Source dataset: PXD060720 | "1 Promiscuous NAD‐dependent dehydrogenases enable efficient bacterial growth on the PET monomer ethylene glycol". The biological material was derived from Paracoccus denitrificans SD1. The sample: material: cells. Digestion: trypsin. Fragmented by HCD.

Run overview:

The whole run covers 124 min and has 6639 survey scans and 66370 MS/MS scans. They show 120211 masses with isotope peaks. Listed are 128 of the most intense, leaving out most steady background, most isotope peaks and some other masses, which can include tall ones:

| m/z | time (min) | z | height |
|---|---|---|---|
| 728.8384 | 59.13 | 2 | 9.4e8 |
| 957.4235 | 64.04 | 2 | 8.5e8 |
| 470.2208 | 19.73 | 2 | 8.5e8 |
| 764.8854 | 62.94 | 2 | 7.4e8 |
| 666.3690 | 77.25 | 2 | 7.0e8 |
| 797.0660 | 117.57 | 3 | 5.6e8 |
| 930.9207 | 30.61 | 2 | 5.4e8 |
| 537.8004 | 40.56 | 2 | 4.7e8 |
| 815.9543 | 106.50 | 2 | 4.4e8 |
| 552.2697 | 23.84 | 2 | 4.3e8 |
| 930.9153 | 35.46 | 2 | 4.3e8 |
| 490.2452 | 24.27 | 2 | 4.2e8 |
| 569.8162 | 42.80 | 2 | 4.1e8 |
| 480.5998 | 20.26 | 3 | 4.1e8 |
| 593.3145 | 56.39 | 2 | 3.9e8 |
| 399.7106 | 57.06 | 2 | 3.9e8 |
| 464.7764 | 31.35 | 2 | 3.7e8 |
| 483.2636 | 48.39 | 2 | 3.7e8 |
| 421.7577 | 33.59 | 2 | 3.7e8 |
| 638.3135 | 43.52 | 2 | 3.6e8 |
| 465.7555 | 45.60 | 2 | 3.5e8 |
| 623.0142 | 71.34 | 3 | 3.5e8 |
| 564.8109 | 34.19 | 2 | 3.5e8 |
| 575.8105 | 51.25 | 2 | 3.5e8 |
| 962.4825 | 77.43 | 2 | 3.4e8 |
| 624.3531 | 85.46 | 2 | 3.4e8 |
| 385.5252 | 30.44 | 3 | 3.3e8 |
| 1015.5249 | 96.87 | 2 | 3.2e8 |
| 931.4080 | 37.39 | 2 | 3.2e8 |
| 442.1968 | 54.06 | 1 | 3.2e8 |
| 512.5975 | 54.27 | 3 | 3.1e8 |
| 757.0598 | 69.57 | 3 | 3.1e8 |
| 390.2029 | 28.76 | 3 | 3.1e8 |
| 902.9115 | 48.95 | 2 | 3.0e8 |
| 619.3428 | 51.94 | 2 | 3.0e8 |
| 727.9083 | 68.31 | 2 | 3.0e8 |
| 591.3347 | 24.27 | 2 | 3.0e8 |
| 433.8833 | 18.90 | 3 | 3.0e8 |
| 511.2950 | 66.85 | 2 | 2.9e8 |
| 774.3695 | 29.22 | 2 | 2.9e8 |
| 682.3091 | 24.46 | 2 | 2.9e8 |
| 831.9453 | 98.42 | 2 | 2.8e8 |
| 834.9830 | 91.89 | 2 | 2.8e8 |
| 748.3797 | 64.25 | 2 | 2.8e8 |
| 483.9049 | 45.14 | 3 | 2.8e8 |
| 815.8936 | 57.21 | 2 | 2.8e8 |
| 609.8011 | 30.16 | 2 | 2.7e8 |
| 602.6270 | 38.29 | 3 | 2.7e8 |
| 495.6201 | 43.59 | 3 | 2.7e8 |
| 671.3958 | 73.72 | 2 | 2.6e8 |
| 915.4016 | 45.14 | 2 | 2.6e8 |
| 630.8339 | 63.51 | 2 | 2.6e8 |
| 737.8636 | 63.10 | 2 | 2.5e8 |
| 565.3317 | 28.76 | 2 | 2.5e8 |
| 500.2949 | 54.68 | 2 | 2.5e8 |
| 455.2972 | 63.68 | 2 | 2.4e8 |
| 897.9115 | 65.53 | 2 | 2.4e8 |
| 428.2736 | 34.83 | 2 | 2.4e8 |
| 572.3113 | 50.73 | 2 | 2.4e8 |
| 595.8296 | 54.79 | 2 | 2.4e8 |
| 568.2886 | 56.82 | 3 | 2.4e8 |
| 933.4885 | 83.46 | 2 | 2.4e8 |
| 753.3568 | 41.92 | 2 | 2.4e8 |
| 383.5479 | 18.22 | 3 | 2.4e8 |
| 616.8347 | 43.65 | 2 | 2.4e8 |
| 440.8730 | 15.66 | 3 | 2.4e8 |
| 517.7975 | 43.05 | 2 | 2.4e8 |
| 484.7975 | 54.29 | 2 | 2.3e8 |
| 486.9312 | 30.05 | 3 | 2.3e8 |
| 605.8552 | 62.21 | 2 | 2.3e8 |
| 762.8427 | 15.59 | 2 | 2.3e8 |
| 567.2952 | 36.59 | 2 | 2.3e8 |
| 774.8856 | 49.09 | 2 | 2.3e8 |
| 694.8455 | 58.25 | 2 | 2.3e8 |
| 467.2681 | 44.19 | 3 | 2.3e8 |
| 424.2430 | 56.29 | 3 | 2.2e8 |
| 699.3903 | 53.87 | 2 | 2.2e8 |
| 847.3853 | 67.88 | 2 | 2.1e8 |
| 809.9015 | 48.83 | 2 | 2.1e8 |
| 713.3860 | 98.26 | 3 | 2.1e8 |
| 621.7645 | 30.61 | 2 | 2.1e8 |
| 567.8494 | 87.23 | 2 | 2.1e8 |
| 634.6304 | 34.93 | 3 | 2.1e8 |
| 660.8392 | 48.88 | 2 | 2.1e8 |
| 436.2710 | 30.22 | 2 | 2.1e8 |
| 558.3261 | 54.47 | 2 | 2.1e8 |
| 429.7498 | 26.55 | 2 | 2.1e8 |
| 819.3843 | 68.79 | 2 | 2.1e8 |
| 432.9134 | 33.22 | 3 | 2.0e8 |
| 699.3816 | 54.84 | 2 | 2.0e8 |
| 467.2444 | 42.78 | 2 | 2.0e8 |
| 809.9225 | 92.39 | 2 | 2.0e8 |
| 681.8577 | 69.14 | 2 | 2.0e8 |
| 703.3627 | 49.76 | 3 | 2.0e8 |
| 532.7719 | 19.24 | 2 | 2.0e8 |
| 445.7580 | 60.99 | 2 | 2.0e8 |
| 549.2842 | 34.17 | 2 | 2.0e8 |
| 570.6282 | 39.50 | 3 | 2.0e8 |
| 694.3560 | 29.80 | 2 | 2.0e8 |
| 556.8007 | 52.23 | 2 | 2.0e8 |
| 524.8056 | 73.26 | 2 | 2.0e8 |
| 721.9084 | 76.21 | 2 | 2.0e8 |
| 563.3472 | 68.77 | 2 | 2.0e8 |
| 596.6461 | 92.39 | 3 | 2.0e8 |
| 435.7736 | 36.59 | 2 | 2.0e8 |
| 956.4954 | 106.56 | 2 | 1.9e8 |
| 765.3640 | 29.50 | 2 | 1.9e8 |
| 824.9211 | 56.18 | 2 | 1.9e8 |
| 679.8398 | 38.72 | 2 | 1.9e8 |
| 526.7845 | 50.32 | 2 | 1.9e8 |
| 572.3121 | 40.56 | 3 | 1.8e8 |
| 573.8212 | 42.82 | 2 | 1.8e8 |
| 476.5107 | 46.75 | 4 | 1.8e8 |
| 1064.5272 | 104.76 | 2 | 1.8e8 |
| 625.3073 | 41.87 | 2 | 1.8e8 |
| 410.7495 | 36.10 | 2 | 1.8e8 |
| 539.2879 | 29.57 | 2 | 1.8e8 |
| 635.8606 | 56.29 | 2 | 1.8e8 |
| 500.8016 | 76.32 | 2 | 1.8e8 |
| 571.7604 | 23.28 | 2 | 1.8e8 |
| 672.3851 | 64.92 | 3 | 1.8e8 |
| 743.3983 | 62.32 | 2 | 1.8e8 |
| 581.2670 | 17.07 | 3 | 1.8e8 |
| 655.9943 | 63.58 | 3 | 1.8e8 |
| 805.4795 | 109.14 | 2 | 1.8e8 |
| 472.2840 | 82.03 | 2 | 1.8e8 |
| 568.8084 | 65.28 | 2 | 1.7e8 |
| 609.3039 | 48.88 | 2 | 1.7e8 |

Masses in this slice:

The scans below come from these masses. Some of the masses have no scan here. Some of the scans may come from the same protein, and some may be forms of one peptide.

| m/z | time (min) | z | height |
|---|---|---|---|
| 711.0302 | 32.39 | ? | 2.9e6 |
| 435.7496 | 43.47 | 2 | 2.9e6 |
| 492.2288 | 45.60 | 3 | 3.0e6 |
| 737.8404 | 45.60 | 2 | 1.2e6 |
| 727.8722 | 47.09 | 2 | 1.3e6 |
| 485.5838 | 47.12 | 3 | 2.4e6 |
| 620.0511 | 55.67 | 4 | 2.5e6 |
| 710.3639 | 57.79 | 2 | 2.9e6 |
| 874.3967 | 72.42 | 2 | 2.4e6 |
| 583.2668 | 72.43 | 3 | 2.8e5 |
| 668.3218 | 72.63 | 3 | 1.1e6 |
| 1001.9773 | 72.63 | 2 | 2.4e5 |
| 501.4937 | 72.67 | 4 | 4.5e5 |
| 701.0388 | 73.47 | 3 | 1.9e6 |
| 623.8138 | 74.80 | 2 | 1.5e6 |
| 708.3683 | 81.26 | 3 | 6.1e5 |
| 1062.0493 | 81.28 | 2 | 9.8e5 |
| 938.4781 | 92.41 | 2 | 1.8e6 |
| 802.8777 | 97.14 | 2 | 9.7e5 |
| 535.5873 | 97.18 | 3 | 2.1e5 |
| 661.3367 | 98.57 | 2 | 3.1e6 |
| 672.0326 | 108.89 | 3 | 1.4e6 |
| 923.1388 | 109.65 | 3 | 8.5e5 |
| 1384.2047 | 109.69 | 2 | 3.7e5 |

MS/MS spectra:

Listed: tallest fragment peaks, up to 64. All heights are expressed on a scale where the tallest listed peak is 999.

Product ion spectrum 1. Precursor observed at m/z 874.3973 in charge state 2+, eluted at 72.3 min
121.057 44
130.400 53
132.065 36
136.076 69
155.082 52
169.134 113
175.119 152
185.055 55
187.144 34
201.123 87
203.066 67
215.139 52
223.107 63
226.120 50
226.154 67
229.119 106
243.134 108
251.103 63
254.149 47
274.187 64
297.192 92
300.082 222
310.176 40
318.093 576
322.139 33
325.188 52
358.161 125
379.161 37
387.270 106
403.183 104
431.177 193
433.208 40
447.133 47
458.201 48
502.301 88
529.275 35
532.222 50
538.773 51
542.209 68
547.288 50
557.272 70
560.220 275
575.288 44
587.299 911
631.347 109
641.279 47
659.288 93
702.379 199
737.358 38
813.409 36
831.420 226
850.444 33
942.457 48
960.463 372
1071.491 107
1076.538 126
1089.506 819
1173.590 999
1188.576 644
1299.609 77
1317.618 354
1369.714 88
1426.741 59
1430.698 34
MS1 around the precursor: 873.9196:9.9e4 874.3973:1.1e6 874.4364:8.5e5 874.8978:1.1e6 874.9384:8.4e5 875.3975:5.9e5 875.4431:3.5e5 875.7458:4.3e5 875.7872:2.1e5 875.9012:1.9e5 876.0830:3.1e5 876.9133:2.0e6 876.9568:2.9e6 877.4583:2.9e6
Possible sequences:
1) DSDLEVEEEAEDLVR (confident, 99%)
Protein: Polyphosphate kinase (ppk, A1B1L3)
Ion assignments:
121.057 44 n/a
130.400 53 n/a
132.065 36 n/a
136.076 69 n/a
155.082 52 n/a
169.134 113 n/a
175.119 152 y1
185.055 55 b2-H2O
187.144 34 n/a
201.123 87 DL-CO internal
203.066 67 b2
215.139 52 LE-CO internal
223.107 63 n/a
226.120 50 n/a
226.154 67 n/a
229.119 106 DL internal
243.134 108 LE internal
251.103 63 n/a
254.149 47 n/a
274.187 64 y2
297.192 92 n/a
300.082 222 b3-H2O
310.176 40 n/a
318.093 576 b3
322.139 33 n/a
325.188 52 n/a
358.161 125 DLE internal
379.161 37 n/a
387.270 106 y3
403.183 104 a4
431.177 193 b4
433.208 40 n/a
447.133 47 n/a
458.201 48 n/a
502.301 88 y4
529.275 35 n/a
532.222 50 a5
538.773 51 n/a
542.209 68 b5-H2O
547.288 50 n/a
557.272 70 n/a
560.220 275 b5
575.288 44 n/a
587.299 911 n/a
631.347 109 y5
641.279 47 b6-H2O
659.288 93 b6
702.379 199 y6
737.358 38 n/a
813.409 36 y7-H2O
831.420 226 y7
850.444 33 n/a
942.457 48 y8-H2O
960.463 372 y8
1071.491 107 y9-H2O
1076.538 126 n/a
1089.506 819 y9
1173.590 999 n/a
1188.576 644 y10
1299.609 77 y11-H2O
1317.618 354 y11
1369.714 88 n/a
1426.741 59 n/a
1430.698 34 y12

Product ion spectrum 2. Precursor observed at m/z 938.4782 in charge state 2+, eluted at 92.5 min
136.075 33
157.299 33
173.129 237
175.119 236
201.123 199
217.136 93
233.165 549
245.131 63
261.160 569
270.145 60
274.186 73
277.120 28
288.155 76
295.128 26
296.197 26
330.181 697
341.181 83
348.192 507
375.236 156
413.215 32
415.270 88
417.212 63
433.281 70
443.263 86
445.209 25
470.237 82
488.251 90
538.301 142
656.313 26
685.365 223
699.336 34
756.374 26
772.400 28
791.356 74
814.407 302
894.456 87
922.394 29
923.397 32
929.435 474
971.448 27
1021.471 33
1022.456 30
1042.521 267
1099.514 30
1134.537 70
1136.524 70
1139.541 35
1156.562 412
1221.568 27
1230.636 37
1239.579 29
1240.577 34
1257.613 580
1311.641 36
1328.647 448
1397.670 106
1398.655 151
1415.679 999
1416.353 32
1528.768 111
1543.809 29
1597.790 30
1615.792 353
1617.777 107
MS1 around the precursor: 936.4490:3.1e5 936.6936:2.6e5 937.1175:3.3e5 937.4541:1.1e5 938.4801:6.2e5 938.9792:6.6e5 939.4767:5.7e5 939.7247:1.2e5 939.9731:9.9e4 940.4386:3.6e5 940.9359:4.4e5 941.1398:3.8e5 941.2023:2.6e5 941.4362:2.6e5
Possible sequences:
1) FLSISATNLDEFYTVR (confident, 99%)
Protein: Polyphosphate kinase (ppk, A1B1L3)
Ion assignments:
136.075 33 Y immonium
157.299 33 n/a
173.129 237 LS-CO internal
175.119 236 y1
201.123 199 LS internal
217.136 93 n/a
233.165 549 a2
245.131 63 n/a
261.160 569 b2
270.145 60 SIS-H2O internal
274.186 73 y2
277.120 28 EF internal
288.155 76 SIS internal
295.128 26 n/a
296.197 26 n/a
330.181 697 b3-H2O
341.181 83 n/a
348.192 507 b3
375.236 156 y3
413.215 32 n/a
415.270 88 n/a
417.212 63 n/a
433.281 70 n/a
443.263 86 b4-H2O
445.209 25 n/a
470.237 82 n/a
488.251 90 n/a
538.301 142 y4
656.313 26 y11-NH3++
685.365 223 y5
699.336 34 y12-H2O++
756.374 26 y13-NH3++
772.400 28 n/a
791.356 74 n/a
814.407 302 y6
894.456 87 n/a
922.394 29 n/a
923.397 32 n/a
929.435 474 y7
971.448 27 n/a
1021.471 33 n/a
1022.456 30 n/a
1042.521 267 y8
1099.514 30 n/a
1134.537 70 n/a
1136.524 70 n/a
1139.541 35 y9-NH3
1156.562 412 y9
1221.568 27 n/a
1230.636 37 n/a
1239.579 29 n/a
1240.577 34 y10-NH3
1257.613 580 y10
1311.641 36 n/a
1328.647 448 y11
1397.670 106 y12-H2O
1398.655 151 y12-NH3
1415.679 999 y12
1416.353 32 n/a
1528.768 111 y13
1543.809 29 n/a
1597.790 30 y14-H2O
1615.792 353 y14
1617.777 107 n/a

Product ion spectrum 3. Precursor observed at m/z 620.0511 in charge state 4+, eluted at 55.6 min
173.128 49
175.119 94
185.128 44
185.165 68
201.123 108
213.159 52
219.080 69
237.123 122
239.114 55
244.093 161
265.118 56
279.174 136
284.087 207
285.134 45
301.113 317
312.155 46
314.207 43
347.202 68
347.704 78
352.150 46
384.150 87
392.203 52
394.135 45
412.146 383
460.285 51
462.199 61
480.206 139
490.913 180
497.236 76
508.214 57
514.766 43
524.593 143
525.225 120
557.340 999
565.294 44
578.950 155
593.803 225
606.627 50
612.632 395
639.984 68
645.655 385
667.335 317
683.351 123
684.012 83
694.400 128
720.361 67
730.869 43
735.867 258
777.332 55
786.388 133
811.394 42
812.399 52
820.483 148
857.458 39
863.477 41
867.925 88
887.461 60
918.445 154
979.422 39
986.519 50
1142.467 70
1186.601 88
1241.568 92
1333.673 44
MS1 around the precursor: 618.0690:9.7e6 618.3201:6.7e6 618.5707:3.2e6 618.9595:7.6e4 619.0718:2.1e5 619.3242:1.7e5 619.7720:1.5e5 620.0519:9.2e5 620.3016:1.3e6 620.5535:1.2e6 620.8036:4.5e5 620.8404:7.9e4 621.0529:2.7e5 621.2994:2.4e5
Possible sequences:
1) EGDQLVTYTHFGTGNYHPITAR (confident, 99%)
Protein: Polyphosphate kinase (ppk, A1B1L3)
Ion assignments:
173.128 49 VT-CO internal
175.119 94 y1
185.128 44 n/a
185.165 68 LV-CO internal
201.123 108 VT internal
213.159 52 LV internal
219.080 69 n/a
237.123 122 TY-CO internal
239.114 55 TH internal
244.093 161 DQ internal
265.118 56 TY internal
279.174 136 y5++
284.087 207 b3-H2O
285.134 45 HF internal
301.113 317 GDQ internal
312.155 46 n/a
314.207 43 LVT internal
347.202 68 y3
347.704 78 y6++
352.150 46 n/a
384.150 87 n/a
392.203 52 n/a
394.135 45 n/a
412.146 383 b4-H2O
460.285 51 y4
462.199 61 n/a
480.206 139 n/a
490.913 180 y13+++
497.236 76 n/a
508.214 57 n/a
514.766 43 y9++
524.593 143 y14+++
525.225 120 b5-H2O
557.340 999 y5
565.294 44 y10++
578.950 155 y15+++
593.803 225 y11++
606.627 50 n/a
612.632 395 y16+++
639.984 68 n/a
645.655 385 y17+++
667.335 317 y12++
683.351 123 y18+++
684.012 83 n/a
694.400 128 y6
720.361 67 n/a
730.869 43 n/a
735.867 258 y13++
777.332 55 n/a
786.388 133 y14++
811.394 42 n/a
812.399 52 n/a
820.483 148 n/a
857.458 39 y7
863.477 41 n/a
867.925 88 y15++
887.461 60 n/a
918.445 154 y16++
979.422 39 n/a
986.519 50 n/a
1142.467 70 n/a
1186.601 88 y11
1241.568 92 n/a
1333.673 44 y12

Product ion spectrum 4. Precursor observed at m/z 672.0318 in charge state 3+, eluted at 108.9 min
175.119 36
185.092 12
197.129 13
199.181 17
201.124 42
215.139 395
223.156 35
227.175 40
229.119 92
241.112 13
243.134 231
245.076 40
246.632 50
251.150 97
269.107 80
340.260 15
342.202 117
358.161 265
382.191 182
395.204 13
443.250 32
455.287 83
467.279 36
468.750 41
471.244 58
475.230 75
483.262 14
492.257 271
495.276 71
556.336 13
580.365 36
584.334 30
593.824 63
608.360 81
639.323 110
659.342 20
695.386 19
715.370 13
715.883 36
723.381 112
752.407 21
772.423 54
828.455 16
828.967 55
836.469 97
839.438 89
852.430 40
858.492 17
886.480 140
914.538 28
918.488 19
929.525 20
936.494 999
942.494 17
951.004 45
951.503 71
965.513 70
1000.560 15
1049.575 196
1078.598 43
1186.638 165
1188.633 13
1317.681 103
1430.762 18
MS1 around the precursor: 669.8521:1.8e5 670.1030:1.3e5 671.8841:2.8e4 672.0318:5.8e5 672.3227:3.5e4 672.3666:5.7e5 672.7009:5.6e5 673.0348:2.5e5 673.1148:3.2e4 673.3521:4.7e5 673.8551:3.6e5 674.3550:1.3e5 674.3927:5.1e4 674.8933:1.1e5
Possible sequences:
1) LEDLLLMHLPSLFPGYR (confident, 99%)
Protein: Polyphosphate kinase (ppk, A1B1L3)
Ion assignments:
175.119 36 y1
185.092 12 PS internal
197.129 13 n/a
199.181 17 LL-CO internal
201.124 42 SL internal
215.139 395 a2
223.156 35 HL-CO internal
227.175 40 LL internal
229.119 92 DL internal
241.112 13 MH-CO internal
243.134 231 b2
245.076 40 ED internal
246.632 50 y4++
251.150 97 HL internal
269.107 80 MH internal
340.260 15 LLL internal
342.202 117 DLL internal
358.161 265 b3
382.191 182 LMH internal
395.204 13 y3
443.250 32 a4
455.287 83 DLLL internal
467.279 36 n/a
468.750 41 y8++
471.244 58 b4
475.230 75 y4-NH3
483.262 14 b8++
492.257 271 y4
495.276 71 LLMH internal
556.336 13 a5
580.365 36 n/a
584.334 30 b5
593.824 63 y10++
608.360 81 n/a
639.323 110 y5
659.342 20 y11++
695.386 19 n/a
715.370 13 n/a
715.883 36 y12++
723.381 112 n/a
752.407 21 y6
772.423 54 y13++
828.455 16 b7
828.967 55 y14++
836.469 97 n/a
839.438 89 y7
852.430 40 n/a
858.492 17 n/a
886.480 140 y15++
914.538 28 n/a
918.488 19 y8-H2O
929.525 20 n/a
936.494 999 y8
942.494 17 y16-NH3++
951.004 45 y16++
951.503 71 y16++ isotope
965.513 70 b8
1000.560 15 n/a
1049.575 196 y9
1078.598 43 b9
1186.638 165 y10
1188.633 13 n/a
1317.681 103 y11
1430.762 18 y12

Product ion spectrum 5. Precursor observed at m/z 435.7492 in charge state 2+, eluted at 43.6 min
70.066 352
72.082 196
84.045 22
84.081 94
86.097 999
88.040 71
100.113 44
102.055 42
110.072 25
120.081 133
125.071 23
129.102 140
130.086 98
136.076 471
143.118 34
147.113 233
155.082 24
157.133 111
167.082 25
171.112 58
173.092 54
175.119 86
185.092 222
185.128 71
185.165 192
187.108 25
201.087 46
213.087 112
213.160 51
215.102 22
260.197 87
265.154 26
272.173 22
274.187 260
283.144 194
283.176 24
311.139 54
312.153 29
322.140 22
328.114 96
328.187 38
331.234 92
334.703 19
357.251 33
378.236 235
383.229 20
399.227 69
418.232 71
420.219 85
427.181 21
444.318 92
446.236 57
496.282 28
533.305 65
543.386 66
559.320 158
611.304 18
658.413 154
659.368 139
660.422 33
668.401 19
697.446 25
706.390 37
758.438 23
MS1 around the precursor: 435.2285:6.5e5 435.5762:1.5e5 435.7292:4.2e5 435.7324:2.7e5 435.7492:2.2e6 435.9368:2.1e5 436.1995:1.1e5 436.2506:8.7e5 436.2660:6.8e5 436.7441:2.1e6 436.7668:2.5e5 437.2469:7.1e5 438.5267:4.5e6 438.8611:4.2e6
Possible sequences:
1) DPDVLAIK (confident, 99%)
Protein: Polyphosphate kinase (ppk, A1B1L3)
Ion assignments:
70.066 352 P immonium
72.082 196 V immonium
84.045 22 n/a
84.081 94 K-NH3 immonium
86.097 999 L/I immonium
88.040 71 a1
100.113 44 n/a
102.055 42 n/a
110.072 25 n/a
120.081 133 n/a
125.071 23 n/a
129.102 140 y1-H2O
130.086 98 y1-NH3
136.076 471 n/a
143.118 34 n/a
147.113 233 y1
155.082 24 n/a
157.133 111 LA-CO internal
167.082 25 n/a
171.112 58 n/a
173.092 54 n/a
175.119 86 n/a
185.092 222 a2
185.128 71 LA internal
185.165 192 VL-CO internal
187.108 25 DV-CO internal
201.087 46 n/a
213.087 112 b2
213.160 51 VL internal
215.102 22 DV internal
260.197 87 y2
265.154 26 n/a
272.173 22 n/a
274.187 260 n/a
283.144 194 n/a
283.176 24 n/a
311.139 54 n/a
312.153 29 PDV internal
322.140 22 n/a
328.114 96 b3
328.187 38 DVL internal
331.234 92 y3
334.703 19 n/a
357.251 33 n/a
378.236 235 y7++
383.229 20 n/a
399.227 69 n/a
418.232 71 n/a
420.219 85 n/a
427.181 21 b4
444.318 92 y4
446.236 57 n/a
496.282 28 n/a
533.305 65 n/a
543.386 66 y5
559.320 158 n/a
611.304 18 b6
658.413 154 y6
659.368 139 n/a
660.422 33 n/a
668.401 19 n/a
697.446 25 n/a
706.390 37 n/a
758.438 23 n/a

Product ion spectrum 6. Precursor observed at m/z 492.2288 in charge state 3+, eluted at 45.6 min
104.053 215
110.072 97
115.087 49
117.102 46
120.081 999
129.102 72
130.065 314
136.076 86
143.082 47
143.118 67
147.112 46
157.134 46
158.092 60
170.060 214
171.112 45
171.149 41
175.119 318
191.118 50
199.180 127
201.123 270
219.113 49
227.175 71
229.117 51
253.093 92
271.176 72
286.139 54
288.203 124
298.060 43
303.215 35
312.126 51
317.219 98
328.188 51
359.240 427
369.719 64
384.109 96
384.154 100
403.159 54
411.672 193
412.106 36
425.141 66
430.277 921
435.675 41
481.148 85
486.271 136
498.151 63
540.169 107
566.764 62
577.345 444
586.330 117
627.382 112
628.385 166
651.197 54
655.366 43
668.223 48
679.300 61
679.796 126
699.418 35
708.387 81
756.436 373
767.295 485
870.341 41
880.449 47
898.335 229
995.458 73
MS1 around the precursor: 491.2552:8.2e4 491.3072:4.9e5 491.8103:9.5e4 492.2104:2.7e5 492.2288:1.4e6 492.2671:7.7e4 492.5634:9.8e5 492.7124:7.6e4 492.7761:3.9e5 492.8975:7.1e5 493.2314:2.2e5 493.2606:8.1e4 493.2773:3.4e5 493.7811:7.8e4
Possible sequences:
1) VQDHDGDMFAAIR (confident, 99%)
Protein: Polyphosphate kinase (ppk, A1B1L3)
Ion assignments:
104.053 215 M immonium
110.072 97 H immonium
115.087 49 AA-CO internal
117.102 46 n/a
120.081 999 F immonium
129.102 72 n/a
130.065 314 n/a
136.076 86 n/a
143.082 47 AA internal
143.118 67 n/a
147.112 46 n/a
157.134 46 n/a
158.092 60 y1-NH3
170.060 214 n/a
171.112 45 n/a
171.149 41 n/a
175.119 318 y1
191.118 50 FA-CO internal
199.180 127 n/a
201.123 270 n/a
219.113 49 FA internal
227.175 71 n/a
229.117 51 n/a
253.093 92 DH internal
271.176 72 y2-NH3
286.139 54 n/a
288.203 124 y2
298.060 43 n/a
303.215 35 n/a
312.126 51 n/a
317.219 98 n/a
328.188 51 n/a
359.240 427 y3
369.719 64 n/a
384.109 96 n/a
384.154 100 b7++
403.159 54 n/a
411.672 193 n/a
412.106 36 n/a
425.141 66 DHDG internal
430.277 921 y4
435.675 41 n/a
481.148 85 n/a
486.271 136 n/a
498.151 63 n/a
540.169 107 n/a
566.764 62 y10++
577.345 444 y5
586.330 117 n/a
627.382 112 n/a
628.385 166 n/a
651.197 54 n/a
655.366 43 n/a
668.223 48 n/a
679.300 61 y12-H2O++
679.796 126 y12-NH3++
699.418 35 n/a
708.387 81 y6
756.436 373 n/a
767.295 485 b7
870.341 41 a8
880.449 47 n/a
898.335 229 b8
995.458 73 y9

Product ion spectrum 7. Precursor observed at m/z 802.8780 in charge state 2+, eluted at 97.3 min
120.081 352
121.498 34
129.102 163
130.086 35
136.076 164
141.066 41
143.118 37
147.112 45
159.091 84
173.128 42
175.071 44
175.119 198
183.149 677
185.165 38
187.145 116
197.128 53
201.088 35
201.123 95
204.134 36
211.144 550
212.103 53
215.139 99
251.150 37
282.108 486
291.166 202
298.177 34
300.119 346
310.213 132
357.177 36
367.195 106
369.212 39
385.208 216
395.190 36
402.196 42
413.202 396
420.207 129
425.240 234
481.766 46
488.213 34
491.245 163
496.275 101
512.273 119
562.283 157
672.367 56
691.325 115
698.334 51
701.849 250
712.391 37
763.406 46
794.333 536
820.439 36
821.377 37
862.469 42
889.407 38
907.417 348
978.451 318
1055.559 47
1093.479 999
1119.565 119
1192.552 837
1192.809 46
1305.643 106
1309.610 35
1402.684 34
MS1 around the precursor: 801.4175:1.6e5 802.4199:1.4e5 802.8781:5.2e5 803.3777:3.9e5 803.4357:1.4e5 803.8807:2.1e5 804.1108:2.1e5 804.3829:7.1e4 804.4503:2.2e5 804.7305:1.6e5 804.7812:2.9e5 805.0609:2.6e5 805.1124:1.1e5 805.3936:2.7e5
Possible sequences:
1) DSPIVDALCEAAESGK (probable, 90%)
Protein: Polyphosphate kinase (ppk, A1B1L3)
Ion assignments:
120.081 352 n/a
121.498 34 n/a
129.102 163 y1-H2O
130.086 35 y1-NH3
136.076 164 n/a
141.066 41 n/a
143.118 37 n/a
147.112 45 y1
159.091 84 n/a
173.128 42 n/a
175.071 44 a2
175.119 198 n/a
183.149 677 PI-CO internal
185.165 38 n/a
187.145 116 n/a
197.128 53 n/a
201.088 35 EA internal
201.123 95 n/a
204.134 36 y2
211.144 550 PI internal
212.103 53 n/a
215.139 99 n/a
251.150 37 n/a
282.108 486 b3-H2O
291.166 202 y3
298.177 34 SPI internal
300.119 346 b3
310.213 132 PIV internal
357.177 36 n/a
367.195 106 n/a
369.212 39 n/a
385.208 216 a4
395.190 36 b4-H2O
402.196 42 y4-H2O
413.202 396 b4
420.207 129 y4
425.240 234 PIVD internal
481.766 46 n/a
488.213 34 n/a
491.245 163 y5
496.275 101 PIVDA internal
512.273 119 b5
562.283 157 y6
672.367 56 n/a
691.325 115 y7
698.334 51 b7
701.849 250 y14++
712.391 37 n/a
763.406 46 n/a
794.333 536 y8
820.439 36 n/a
821.377 37 n/a
862.469 42 n/a
889.407 38 y9-H2O
907.417 348 y9
978.451 318 y10
1055.559 47 n/a
1093.479 999 y11
1119.565 119 n/a
1192.552 837 y12
1192.809 46 n/a
1305.643 106 y13
1309.610 35 n/a
1402.684 34 y14

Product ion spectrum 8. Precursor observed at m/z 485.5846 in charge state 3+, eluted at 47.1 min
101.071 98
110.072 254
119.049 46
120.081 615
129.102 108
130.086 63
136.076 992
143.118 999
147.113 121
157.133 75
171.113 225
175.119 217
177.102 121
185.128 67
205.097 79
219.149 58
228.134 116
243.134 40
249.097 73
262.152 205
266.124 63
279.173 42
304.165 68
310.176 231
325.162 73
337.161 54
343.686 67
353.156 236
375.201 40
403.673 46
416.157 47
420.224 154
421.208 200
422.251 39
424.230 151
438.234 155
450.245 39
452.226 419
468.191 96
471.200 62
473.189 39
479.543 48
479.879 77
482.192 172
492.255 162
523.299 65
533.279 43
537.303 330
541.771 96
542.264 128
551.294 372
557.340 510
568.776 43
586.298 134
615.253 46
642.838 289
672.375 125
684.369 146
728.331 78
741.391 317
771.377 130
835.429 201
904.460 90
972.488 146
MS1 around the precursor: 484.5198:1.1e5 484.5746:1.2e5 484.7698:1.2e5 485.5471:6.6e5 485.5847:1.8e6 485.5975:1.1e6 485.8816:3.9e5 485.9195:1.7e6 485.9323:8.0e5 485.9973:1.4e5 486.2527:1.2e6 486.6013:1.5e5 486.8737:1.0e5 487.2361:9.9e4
Possible sequences:
1) SGAHVVYGFVQYK (confident, 99%)
Protein: Polyphosphate kinase (ppk, A1B1L3)
Ion assignments:
101.071 98 Q immonium
110.072 254 H immonium
119.049 46 n/a
120.081 615 F immonium
129.102 108 y1-H2O
130.086 63 y1-NH3
136.076 992 Y immonium
143.118 999 n/a
147.113 121 y1
157.133 75 n/a
171.113 225 n/a
175.119 217 n/a
177.102 121 GF-CO internal
185.128 67 n/a
205.097 79 GF internal
219.149 58 n/a
228.134 116 VQ internal
243.134 40 n/a
249.097 73 n/a
262.152 205 n/a
266.124 63 GAH internal
279.173 42 n/a
304.165 68 GFV internal
310.176 231 y2
325.162 73 a4
337.161 54 n/a
343.686 67 n/a
353.156 236 b4
375.201 40 FVQ internal
403.673 46 n/a
416.157 47 n/a
420.224 154 y3-H2O
421.208 200 y3-NH3
422.251 39 n/a
424.230 151 a5
438.234 155 y3
450.245 39 n/a
452.226 419 b5
468.191 96 n/a
471.200 62 n/a
473.189 39 n/a
479.543 48 n/a
479.879 77 n/a
482.192 172 n/a
492.255 162 n/a
523.299 65 a6
533.279 43 b6-H2O
537.303 330 y4
541.771 96 n/a
542.264 128 n/a
551.294 372 b6
557.340 510 n/a
568.776 43 n/a
586.298 134 n/a
615.253 46 n/a
642.838 289 n/a
672.375 125 n/a
684.369 146 y5
728.331 78 n/a
741.391 317 y6
771.377 130 b8
835.429 201 n/a
904.460 90 y7
972.488 146 n/a

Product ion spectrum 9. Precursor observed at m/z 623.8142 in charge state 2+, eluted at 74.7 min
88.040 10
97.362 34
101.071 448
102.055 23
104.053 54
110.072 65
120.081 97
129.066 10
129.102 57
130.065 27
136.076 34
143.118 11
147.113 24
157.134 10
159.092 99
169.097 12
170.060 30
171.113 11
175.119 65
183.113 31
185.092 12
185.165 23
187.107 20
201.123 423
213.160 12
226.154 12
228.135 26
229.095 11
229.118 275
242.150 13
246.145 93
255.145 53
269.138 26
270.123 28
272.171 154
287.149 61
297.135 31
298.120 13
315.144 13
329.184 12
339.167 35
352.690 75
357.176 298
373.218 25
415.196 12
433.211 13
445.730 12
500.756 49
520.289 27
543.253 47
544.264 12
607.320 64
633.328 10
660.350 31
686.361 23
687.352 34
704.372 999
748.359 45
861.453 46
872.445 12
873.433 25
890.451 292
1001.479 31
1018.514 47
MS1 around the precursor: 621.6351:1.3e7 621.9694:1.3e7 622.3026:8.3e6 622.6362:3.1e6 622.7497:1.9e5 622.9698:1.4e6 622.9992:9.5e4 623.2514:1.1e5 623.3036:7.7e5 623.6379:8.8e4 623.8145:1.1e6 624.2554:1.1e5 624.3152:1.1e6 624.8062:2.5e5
Possible sequences:
1) DLQWPSFTPR (confident, 99%)
Protein: Polyphosphate kinase (ppk, A1B1L3)
Ion assignments:
88.040 10 a1
97.362 34 n/a
101.071 448 Q immonium
102.055 23 n/a
104.053 54 n/a
110.072 65 n/a
120.081 97 F immonium
129.066 10 n/a
129.102 57 n/a
130.065 27 n/a
136.076 34 n/a
143.118 11 n/a
147.113 24 n/a
157.134 10 n/a
159.092 99 W immonium
169.097 12 n/a
170.060 30 n/a
171.113 11 n/a
175.119 65 y1
183.113 31 n/a
185.092 12 PS internal
185.165 23 n/a
187.107 20 n/a
201.123 423 a2
213.160 12 n/a
226.154 12 n/a
228.135 26 n/a
229.095 11 n/a
229.118 275 b2
242.150 13 LQ internal
246.145 93 n/a
255.145 53 y2-NH3
269.138 26 n/a
270.123 28 n/a
272.171 154 y2
287.149 61 QW-CO internal
297.135 31 n/a
298.120 13 n/a
315.144 13 QW internal
329.184 12 a3
339.167 35 b3-H2O
352.690 75 y6++
357.176 298 b3
373.218 25 y3
415.196 12 n/a
433.211 13 PSFT internal
445.730 12 y7++
500.756 49 y8-H2O++
520.289 27 y4
543.253 47 b4
544.264 12 n/a
607.320 64 y5
633.328 10 n/a
660.350 31 n/a
686.361 23 y6-H2O
687.352 34 y6-NH3
704.372 999 y6
748.359 45 n/a
861.453 46 n/a
872.445 12 y7-H2O
873.433 25 y7-NH3
890.451 292 y7
1001.479 31 y8-NH3
1018.514 47 y8

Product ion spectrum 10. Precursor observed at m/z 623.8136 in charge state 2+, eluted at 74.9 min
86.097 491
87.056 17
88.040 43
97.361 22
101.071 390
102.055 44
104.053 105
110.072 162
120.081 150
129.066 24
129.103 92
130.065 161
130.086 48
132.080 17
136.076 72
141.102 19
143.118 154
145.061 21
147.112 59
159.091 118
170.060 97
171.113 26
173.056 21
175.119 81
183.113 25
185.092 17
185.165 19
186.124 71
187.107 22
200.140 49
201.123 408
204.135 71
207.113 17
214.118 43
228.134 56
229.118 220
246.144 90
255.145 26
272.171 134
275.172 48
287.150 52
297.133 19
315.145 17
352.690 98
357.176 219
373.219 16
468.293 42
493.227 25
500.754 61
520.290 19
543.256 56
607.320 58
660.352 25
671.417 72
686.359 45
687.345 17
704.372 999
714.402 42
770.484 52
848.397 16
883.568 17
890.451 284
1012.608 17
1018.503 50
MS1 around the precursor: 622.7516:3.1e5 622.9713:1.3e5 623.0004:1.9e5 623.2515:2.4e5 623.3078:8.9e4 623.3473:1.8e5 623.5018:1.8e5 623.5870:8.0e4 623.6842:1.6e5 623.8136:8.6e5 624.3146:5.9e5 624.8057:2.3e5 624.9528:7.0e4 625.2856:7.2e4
Same precursor as scan 9 and at about the same time. Recurring here: scan 9's y2, y3, y4, y5, y6, y6++, y7 and y8.
Possible sequences:
1) DLQWPSFTPR (confident, 99%)
Protein: Polyphosphate kinase (ppk, A1B1L3)
Ion assignments:
86.097 491 L/I immonium
87.056 17 n/a
88.040 43 a1
97.361 22 n/a
101.071 390 Q immonium
102.055 44 n/a
104.053 105 n/a
110.072 162 n/a
120.081 150 F immonium
129.066 24 n/a
129.103 92 n/a
130.065 161 n/a
130.086 48 n/a
132.080 17 n/a
136.076 72 n/a
141.102 19 n/a
143.118 154 n/a
145.061 21 n/a
147.112 59 n/a
159.091 118 W immonium
170.060 97 n/a
171.113 26 n/a
173.056 21 n/a
175.119 81 y1
183.113 25 n/a
185.092 17 PS internal
185.165 19 n/a
186.124 71 n/a
187.107 22 n/a
200.140 49 n/a
201.123 408 a2
204.135 71 n/a
207.113 17 n/a
214.118 43 n/a
228.134 56 n/a
229.118 220 b2
246.144 90 n/a
255.145 26 y2-NH3
272.171 134 y2
275.172 48 n/a
287.150 52 QW-CO internal
297.133 19 n/a
315.145 17 QW internal
352.690 98 y6++
357.176 219 b3
373.219 16 y3
468.293 42 n/a
493.227 25 n/a
500.754 61 y8-H2O++
520.290 19 y4
543.256 56 b4
607.320 58 y5
660.352 25 n/a
671.417 72 n/a
686.359 45 y6-H2O
687.345 17 y6-NH3
704.372 999 y6
714.402 42 n/a
770.484 52 n/a
848.397 16 n/a
883.568 17 n/a
890.451 284 y7
1012.608 17 n/a
1018.503 50 y8

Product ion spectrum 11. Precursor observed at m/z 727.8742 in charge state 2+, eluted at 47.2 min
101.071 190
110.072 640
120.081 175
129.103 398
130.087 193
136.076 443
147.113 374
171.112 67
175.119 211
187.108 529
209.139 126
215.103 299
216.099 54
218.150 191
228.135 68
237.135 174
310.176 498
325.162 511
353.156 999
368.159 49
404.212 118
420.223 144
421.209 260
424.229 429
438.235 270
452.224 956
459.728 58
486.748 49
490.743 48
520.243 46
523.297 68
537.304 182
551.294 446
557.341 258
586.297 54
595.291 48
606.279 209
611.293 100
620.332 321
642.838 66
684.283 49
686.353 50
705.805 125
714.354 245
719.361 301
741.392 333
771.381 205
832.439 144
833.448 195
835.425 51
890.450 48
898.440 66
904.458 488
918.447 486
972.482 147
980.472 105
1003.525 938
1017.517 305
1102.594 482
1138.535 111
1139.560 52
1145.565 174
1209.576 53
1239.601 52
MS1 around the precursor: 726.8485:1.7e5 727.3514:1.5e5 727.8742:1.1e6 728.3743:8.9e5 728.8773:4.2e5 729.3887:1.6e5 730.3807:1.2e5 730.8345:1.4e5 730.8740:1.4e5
Same neutral mass as scan 8, at another charge and at about the same time. Shared peaks include scan 8's b6, b8, y1, y2, y3, y4, y6 and y7.
Possible sequences:
1) SGAHVVYGFVQYK (confident, 99%)
Protein: Polyphosphate kinase (ppk, A1B1L3)
Ion assignments:
101.071 190 Q immonium
110.072 640 H immonium
120.081 175 F immonium
129.103 398 y1-H2O
130.087 193 y1-NH3
136.076 443 Y immonium
147.113 374 y1
171.112 67 n/a
175.119 211 n/a
187.108 529 n/a
209.139 126 HV-CO internal
215.103 299 n/a
216.099 54 b3
218.150 191 n/a
228.135 68 VQ internal
237.135 174 HV internal
310.176 498 y2
325.162 511 a4
353.156 999 b4
368.159 49 YGF internal
404.212 118 n/a
420.223 144 y3-H2O
421.209 260 y3-NH3
424.229 429 a5
438.235 270 y3
452.224 956 b5
459.728 58 b9++
486.748 49 n/a
490.743 48 n/a
520.243 46 n/a
523.297 68 a6
537.304 182 y4
551.294 446 b6
557.341 258 n/a
586.297 54 n/a
595.291 48 n/a
606.279 209 n/a
611.293 100 n/a
620.332 321 y10++
642.838 66 n/a
684.283 49 n/a
686.353 50 n/a
705.805 125 n/a
714.354 245 b7
719.361 301 prec-NH3++
741.392 333 y6
771.381 205 b8
832.439 144 n/a
833.448 195 n/a
835.425 51 n/a
890.450 48 a9
898.440 66 n/a
904.458 488 y7
918.447 486 b9
972.482 147 n/a
980.472 105 n/a
1003.525 938 y8
1017.517 305 b10
1102.594 482 y9
1138.535 111 n/a
1139.560 52 n/a
1145.565 174 b11
1209.576 53 n/a
1239.601 52 n/a

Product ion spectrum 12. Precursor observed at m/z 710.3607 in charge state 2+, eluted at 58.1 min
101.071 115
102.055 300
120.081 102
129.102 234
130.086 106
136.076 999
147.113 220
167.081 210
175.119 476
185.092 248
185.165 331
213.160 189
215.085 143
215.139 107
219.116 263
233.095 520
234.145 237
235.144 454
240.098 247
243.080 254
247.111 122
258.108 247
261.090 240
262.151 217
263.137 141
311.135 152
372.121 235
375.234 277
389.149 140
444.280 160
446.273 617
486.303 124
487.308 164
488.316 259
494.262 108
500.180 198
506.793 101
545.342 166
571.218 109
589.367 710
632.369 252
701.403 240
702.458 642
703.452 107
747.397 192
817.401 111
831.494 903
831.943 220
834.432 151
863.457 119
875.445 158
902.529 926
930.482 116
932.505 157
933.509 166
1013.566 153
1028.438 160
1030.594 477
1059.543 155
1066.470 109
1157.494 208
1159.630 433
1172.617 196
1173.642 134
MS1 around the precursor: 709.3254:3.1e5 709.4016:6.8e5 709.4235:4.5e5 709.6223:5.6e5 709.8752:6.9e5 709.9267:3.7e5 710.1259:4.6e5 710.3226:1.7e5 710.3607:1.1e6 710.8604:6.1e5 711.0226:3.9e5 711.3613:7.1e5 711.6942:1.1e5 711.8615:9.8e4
Possible sequences:
1) EMEQAEITILSR (confident, 99%)
Protein: Polyphosphate kinase (ppk, A1B1L3)
Ion assignments:
101.071 115 Q immonium
102.055 300 a1
120.081 102 n/a
129.102 234 n/a
130.086 106 n/a
136.076 999 n/a
147.113 220 n/a
167.081 210 n/a
175.119 476 y1
185.092 248 n/a
185.165 331 n/a
213.160 189 n/a
215.085 143 n/a
215.139 107 IT internal
219.116 263 n/a
233.095 520 a2
234.145 237 n/a
235.144 454 n/a
240.098 247 EQ-H2O internal
243.080 254 b2-H2O
247.111 122 n/a
258.108 247 EQ internal
261.090 240 b2
262.151 217 y2
263.137 141 n/a
311.135 152 n/a
372.121 235 b3-H2O
375.234 277 y3
389.149 140 MEQ internal
444.280 160 n/a
446.273 617 n/a
486.303 124 n/a
487.308 164 n/a
488.316 259 y4
494.262 108 n/a
500.180 198 b4-H2O
506.793 101 y9-H2O++
545.342 166 n/a
571.218 109 b5-H2O
589.367 710 y5
632.369 252 n/a
701.403 240 n/a
702.458 642 n/a
703.452 107 n/a
747.397 192 n/a
817.401 111 n/a
831.494 903 y7
831.943 220 n/a
834.432 151 n/a
863.457 119 n/a
875.445 158 n/a
902.529 926 y8
930.482 116 n/a
932.505 157 n/a
933.509 166 n/a
1013.566 153 y9-NH3
1028.438 160 n/a
1030.594 477 y9
1059.543 155 n/a
1066.470 109 n/a
1157.494 208 n/a
1159.630 433 y10
1172.617 196 n/a
1173.642 134 n/a

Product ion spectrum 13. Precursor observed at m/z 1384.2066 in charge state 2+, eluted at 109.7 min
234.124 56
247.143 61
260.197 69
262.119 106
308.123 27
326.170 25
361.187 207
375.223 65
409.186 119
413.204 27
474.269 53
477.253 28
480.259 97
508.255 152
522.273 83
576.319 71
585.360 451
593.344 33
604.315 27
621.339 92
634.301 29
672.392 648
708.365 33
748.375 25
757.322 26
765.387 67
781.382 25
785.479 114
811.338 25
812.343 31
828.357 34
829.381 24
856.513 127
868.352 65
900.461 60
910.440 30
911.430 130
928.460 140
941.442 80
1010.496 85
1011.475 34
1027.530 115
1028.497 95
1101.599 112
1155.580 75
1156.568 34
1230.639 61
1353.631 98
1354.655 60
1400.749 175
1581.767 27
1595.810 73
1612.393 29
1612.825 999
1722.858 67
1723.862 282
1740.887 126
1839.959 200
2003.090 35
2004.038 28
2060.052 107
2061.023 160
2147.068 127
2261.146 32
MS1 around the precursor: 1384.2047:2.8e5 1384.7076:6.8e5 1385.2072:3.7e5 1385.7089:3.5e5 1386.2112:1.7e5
Possible sequences:
1) VFNFLSGYVQPDGLENMAISPIDLK (confident, 99%)
Protein: Polyphosphate kinase (ppk, A1B1L3)
Ion assignments:
234.124 56 FN-CO internal
247.143 61 b2
260.197 69 y2
262.119 106 FN internal
308.123 27 SGY internal
326.170 25 PID internal
361.187 207 b3
375.223 65 y3
409.186 119 FNF internal
413.204 27 SPID internal
474.269 53 n/a
477.253 28 n/a
480.259 97 a4
508.255 152 b4
522.273 83 FNFL internal
576.319 71 n/a
585.360 451 y5
593.344 33 a5
604.315 27 b5-NH3
621.339 92 b5
634.301 29 n/a
672.392 648 y6
708.365 33 b6
748.375 25 b7-NH3
757.322 26 n/a
765.387 67 b7
781.382 25 n/a
785.479 114 y7
811.338 25 n/a
812.343 31 n/a
828.357 34 n/a
829.381 24 n/a
856.513 127 y8
868.352 65 n/a
900.461 60 a8
910.440 30 b8-H2O
911.430 130 b8-NH3
928.460 140 b8
941.442 80 n/a
1010.496 85 b9-NH3
1011.475 34 n/a
1027.530 115 b9
1028.497 95 n/a
1101.599 112 y10
1155.580 75 b10
1156.568 34 n/a
1230.639 61 y11
1353.631 98 n/a
1354.655 60 n/a
1400.749 175 y13
1581.767 27 n/a
1595.810 73 y15-NH3
1612.393 29 n/a
1612.825 999 y15
1722.858 67 y16-H2O
1723.862 282 y16-NH3
1740.887 126 y16
1839.959 200 y17
2003.090 35 n/a
2004.038 28 n/a
2060.052 107 y19
2061.023 160 n/a
2147.068 127 y20
2261.146 32 n/a

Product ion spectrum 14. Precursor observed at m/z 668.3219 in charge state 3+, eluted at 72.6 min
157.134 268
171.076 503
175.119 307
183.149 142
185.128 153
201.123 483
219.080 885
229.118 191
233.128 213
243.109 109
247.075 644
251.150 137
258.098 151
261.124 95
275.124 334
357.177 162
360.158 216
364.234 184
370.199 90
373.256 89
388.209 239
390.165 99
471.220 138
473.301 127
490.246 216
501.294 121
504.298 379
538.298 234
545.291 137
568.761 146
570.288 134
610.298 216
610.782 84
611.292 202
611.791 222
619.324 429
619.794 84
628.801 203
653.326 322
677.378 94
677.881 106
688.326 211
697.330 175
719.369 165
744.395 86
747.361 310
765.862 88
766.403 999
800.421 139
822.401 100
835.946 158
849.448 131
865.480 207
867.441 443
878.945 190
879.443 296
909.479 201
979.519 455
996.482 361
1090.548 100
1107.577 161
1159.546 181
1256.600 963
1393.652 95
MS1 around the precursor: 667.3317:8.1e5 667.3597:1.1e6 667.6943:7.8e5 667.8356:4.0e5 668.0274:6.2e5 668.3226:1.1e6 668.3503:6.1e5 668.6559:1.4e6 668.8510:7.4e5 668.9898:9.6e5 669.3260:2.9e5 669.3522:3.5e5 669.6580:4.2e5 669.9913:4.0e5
Possible sequences:
1) DMLLHHPYETFDMVVR (confident, 99%)
Protein: Polyphosphate kinase (ppk, A1B1L3)
Ion assignments:
157.134 268 n/a
171.076 503 n/a
175.119 307 y1
183.149 142 n/a
185.128 153 n/a
201.123 483 n/a
219.080 885 a2
229.118 191 n/a
233.128 213 PY-CO internal
243.109 109 n/a
247.075 644 b2
251.150 137 LH internal
258.098 151 n/a
261.124 95 PY internal
275.124 334 HH internal
357.177 162 n/a
360.158 216 b3
364.234 184 LLH internal
370.199 90 n/a
373.256 89 y3
388.209 239 LHH internal
390.165 99 PYE internal
471.220 138 n/a
473.301 127 n/a
490.246 216 n/a
501.294 121 LLHH internal
504.298 379 y4
538.298 234 n/a
545.291 137 n/a
568.761 146 b9++
570.288 134 n/a
610.298 216 b5
610.782 84 n/a
611.292 202 n/a
611.791 222 n/a
619.324 429 y5
619.794 84 y10-H2O++
628.801 203 y10++
653.326 322 n/a
677.378 94 n/a
677.881 106 n/a
688.326 211 y11-H2O++
697.330 175 y11++
719.369 165 a6
744.395 86 n/a
747.361 310 b6
765.862 88 y12++
766.403 999 n/a
800.421 139 n/a
822.401 100 y13++
835.946 158 n/a
849.448 131 n/a
865.480 207 n/a
867.441 443 y7
878.945 190 y14++
879.443 296 y14++ isotope
909.479 201 n/a
979.519 455 n/a
996.482 361 y8
1090.548 100 n/a
1107.577 161 n/a
1159.546 181 y9
1256.600 963 y10
1393.652 95 y11
Further peaks fit a co-eluting peptide: DIQNVIDTVYR/2 at m/z 668.35, with b2 229.118 | b3 357.177 | b4 471.220 | y4 538.298 | b5 570.288 | y5 653.326 | y7 865.480 | y8 979.519 | y9 1107.577

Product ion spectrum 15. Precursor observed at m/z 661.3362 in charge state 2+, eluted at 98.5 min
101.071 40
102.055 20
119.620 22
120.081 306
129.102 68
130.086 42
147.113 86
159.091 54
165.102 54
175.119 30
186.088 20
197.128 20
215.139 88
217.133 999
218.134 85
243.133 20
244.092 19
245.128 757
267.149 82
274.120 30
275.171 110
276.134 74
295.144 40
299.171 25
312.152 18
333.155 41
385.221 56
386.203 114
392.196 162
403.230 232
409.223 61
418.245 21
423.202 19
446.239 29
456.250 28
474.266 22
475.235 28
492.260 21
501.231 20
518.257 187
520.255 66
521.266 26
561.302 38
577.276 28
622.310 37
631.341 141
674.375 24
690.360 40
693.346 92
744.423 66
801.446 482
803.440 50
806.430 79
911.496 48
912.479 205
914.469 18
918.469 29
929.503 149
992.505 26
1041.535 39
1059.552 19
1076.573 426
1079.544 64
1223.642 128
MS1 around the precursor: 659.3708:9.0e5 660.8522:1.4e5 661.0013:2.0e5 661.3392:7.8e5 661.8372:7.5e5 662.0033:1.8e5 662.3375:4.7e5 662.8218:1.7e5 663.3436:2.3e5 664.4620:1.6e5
Possible sequences:
1) EISWLAFNWR (probable, 90%)
Protein: Polyphosphate kinase (ppk, A1B1L3)
Ion assignments:
101.071 40 n/a
102.055 20 a1
119.620 22 n/a
120.081 306 F immonium
129.102 68 n/a
130.086 42 n/a
147.113 86 n/a
159.091 54 W immonium
165.102 54 n/a
175.119 30 y1
186.088 20 n/a
197.128 20 n/a
215.139 88 a2
217.133 999 n/a
218.134 85 n/a
243.133 20 b2
244.092 19 n/a
245.128 757 n/a
267.149 82 n/a
274.120 30 n/a
275.171 110 n/a
276.134 74 n/a
295.144 40 n/a
299.171 25 n/a
312.152 18 b3-H2O
333.155 41 n/a
385.221 56 n/a
386.203 114 n/a
392.196 162 n/a
403.230 232 n/a
409.223 61 n/a
418.245 21 n/a
423.202 19 n/a
446.239 29 n/a
456.250 28 n/a
474.266 22 n/a
475.235 28 y3
492.260 21 n/a
501.231 20 n/a
518.257 187 n/a
520.255 66 n/a
521.266 26 n/a
561.302 38 n/a
577.276 28 n/a
622.310 37 y4
631.341 141 n/a
674.375 24 n/a
690.360 40 n/a
693.346 92 y5
744.423 66 n/a
801.446 482 n/a
803.440 50 n/a
806.430 79 y6
911.496 48 n/a
912.479 205 n/a
914.469 18 n/a
918.469 29 n/a
929.503 149 n/a
992.505 26 y7
1041.535 39 n/a
1059.552 19 n/a
1076.573 426 n/a
1079.544 64 y8
1223.642 128 n/a

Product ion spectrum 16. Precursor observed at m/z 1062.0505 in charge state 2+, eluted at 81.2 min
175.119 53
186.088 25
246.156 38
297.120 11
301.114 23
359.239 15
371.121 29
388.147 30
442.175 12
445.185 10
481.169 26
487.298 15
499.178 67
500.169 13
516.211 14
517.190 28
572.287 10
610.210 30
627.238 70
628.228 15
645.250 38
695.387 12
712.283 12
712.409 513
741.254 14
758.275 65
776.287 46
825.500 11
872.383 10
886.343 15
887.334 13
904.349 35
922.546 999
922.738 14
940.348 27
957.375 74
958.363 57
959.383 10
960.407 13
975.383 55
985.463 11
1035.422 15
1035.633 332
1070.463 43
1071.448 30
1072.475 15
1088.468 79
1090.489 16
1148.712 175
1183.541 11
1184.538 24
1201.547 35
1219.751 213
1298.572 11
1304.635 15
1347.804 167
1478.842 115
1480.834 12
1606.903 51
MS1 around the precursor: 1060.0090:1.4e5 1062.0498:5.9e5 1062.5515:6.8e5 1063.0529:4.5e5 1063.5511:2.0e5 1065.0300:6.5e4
Possible sequences:
1) ESDGQQMQALLPIPQQIAR (confident, 99%)
Protein: Polyphosphate kinase (ppk, A1B1L3)
Ion assignments:
175.119 53 y1
186.088 25 GQ internal
246.156 38 y2
297.120 11 n/a
301.114 23 DGQ internal
359.239 15 y3
371.121 29 b4-H2O
388.147 30 SDGQ internal
442.175 12 n/a
445.185 10 GQQM internal
481.169 26 n/a
487.298 15 y4
499.178 67 b5-H2O
500.169 13 n/a
516.211 14 n/a
517.190 28 b5
572.287 10 n/a
610.210 30 n/a
627.238 70 b6-H2O
628.228 15 n/a
645.250 38 b6
695.387 12 y6-NH3
712.283 12 n/a
712.409 513 y6
741.254 14 n/a
758.275 65 b7-H2O
776.287 46 b7
825.500 11 y7
872.383 10 n/a
886.343 15 b8-H2O
887.334 13 n/a
904.349 35 b8
922.546 999 y8
922.738 14 n/a
940.348 27 n/a
957.375 74 b9-H2O
958.363 57 b9-NH3
959.383 10 n/a
960.407 13 n/a
975.383 55 b9
985.463 11 n/a
1035.422 15 n/a
1035.633 332 y9
1070.463 43 b10-H2O
1071.448 30 b10-NH3
1072.475 15 n/a
1088.468 79 b10
1090.489 16 n/a
1148.712 175 y10
1183.541 11 b11-H2O
1184.538 24 n/a
1201.547 35 b11
1219.751 213 y11
1298.572 11 n/a
1304.635 15 n/a
1347.804 167 y12
1478.842 115 y13
1480.834 12 n/a
1606.903 51 y14

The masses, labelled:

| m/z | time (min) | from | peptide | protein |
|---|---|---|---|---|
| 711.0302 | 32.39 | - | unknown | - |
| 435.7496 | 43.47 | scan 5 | DPDVLAIK | ppk |
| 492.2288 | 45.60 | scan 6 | VQDHDGDMFAAIR | ppk |
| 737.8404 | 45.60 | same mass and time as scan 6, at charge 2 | VQDHDGDMFAAIR | ppk |
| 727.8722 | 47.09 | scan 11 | SGAHVVYGFVQYK | ppk |
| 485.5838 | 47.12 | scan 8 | SGAHVVYGFVQYK | ppk |
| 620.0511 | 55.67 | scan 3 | EGDQLVTYTHFGTGNYHPITAR | ppk |
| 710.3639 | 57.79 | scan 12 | EMEQAEITILSR | ppk |
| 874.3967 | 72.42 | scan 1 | DSDLEVEEEAEDLVR | ppk |
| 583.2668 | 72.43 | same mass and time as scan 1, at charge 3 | DSDLEVEEEAEDLVR | ppk |
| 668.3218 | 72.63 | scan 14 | DMLLHHPYETFDMVVR | ppk |
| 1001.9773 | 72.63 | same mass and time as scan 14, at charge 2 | DMLLHHPYETFDMVVR | ppk |
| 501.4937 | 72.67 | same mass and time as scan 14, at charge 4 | DMLLHHPYETFDMVVR | ppk |
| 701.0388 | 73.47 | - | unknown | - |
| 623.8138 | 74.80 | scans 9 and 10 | DLQWPSFTPR | ppk |
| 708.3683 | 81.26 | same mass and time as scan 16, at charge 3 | ESDGQQMQALLPIPQQIAR | ppk |
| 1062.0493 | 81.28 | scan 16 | ESDGQQMQALLPIPQQIAR | ppk |
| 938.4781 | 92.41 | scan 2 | FLSISATNLDEFYTVR | ppk |
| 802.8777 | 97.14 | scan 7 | DSPIVDALCEAAESGK | ppk |
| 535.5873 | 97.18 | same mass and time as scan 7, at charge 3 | DSPIVDALCEAAESGK | ppk |
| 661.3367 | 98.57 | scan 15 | EISWLAFNWR | ppk |
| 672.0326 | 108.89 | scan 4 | LEDLLLMHLPSLFPGYR | ppk |
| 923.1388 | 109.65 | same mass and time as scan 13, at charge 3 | VFNFLSGYVQPDGLENMAISPIDLK | ppk |
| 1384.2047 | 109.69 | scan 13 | VFNFLSGYVQPDGLENMAISPIDLK | ppk |

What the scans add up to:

- Scans 1, 2, 3, 4, 5, 6, 7, 8, 9, 10, 11, 12, 13, 14, 15 and 16: 14 peptides of Polyphosphate kinase (ppk, A1B1L3). These scans cover residues 32-41, 59-74, 124-135, 186-204, 217-233, 245-259, 323-332, 337-349, 352-367, 375-382, 391-406, 433-445, 457-478 and 499-523 of its 721 residues.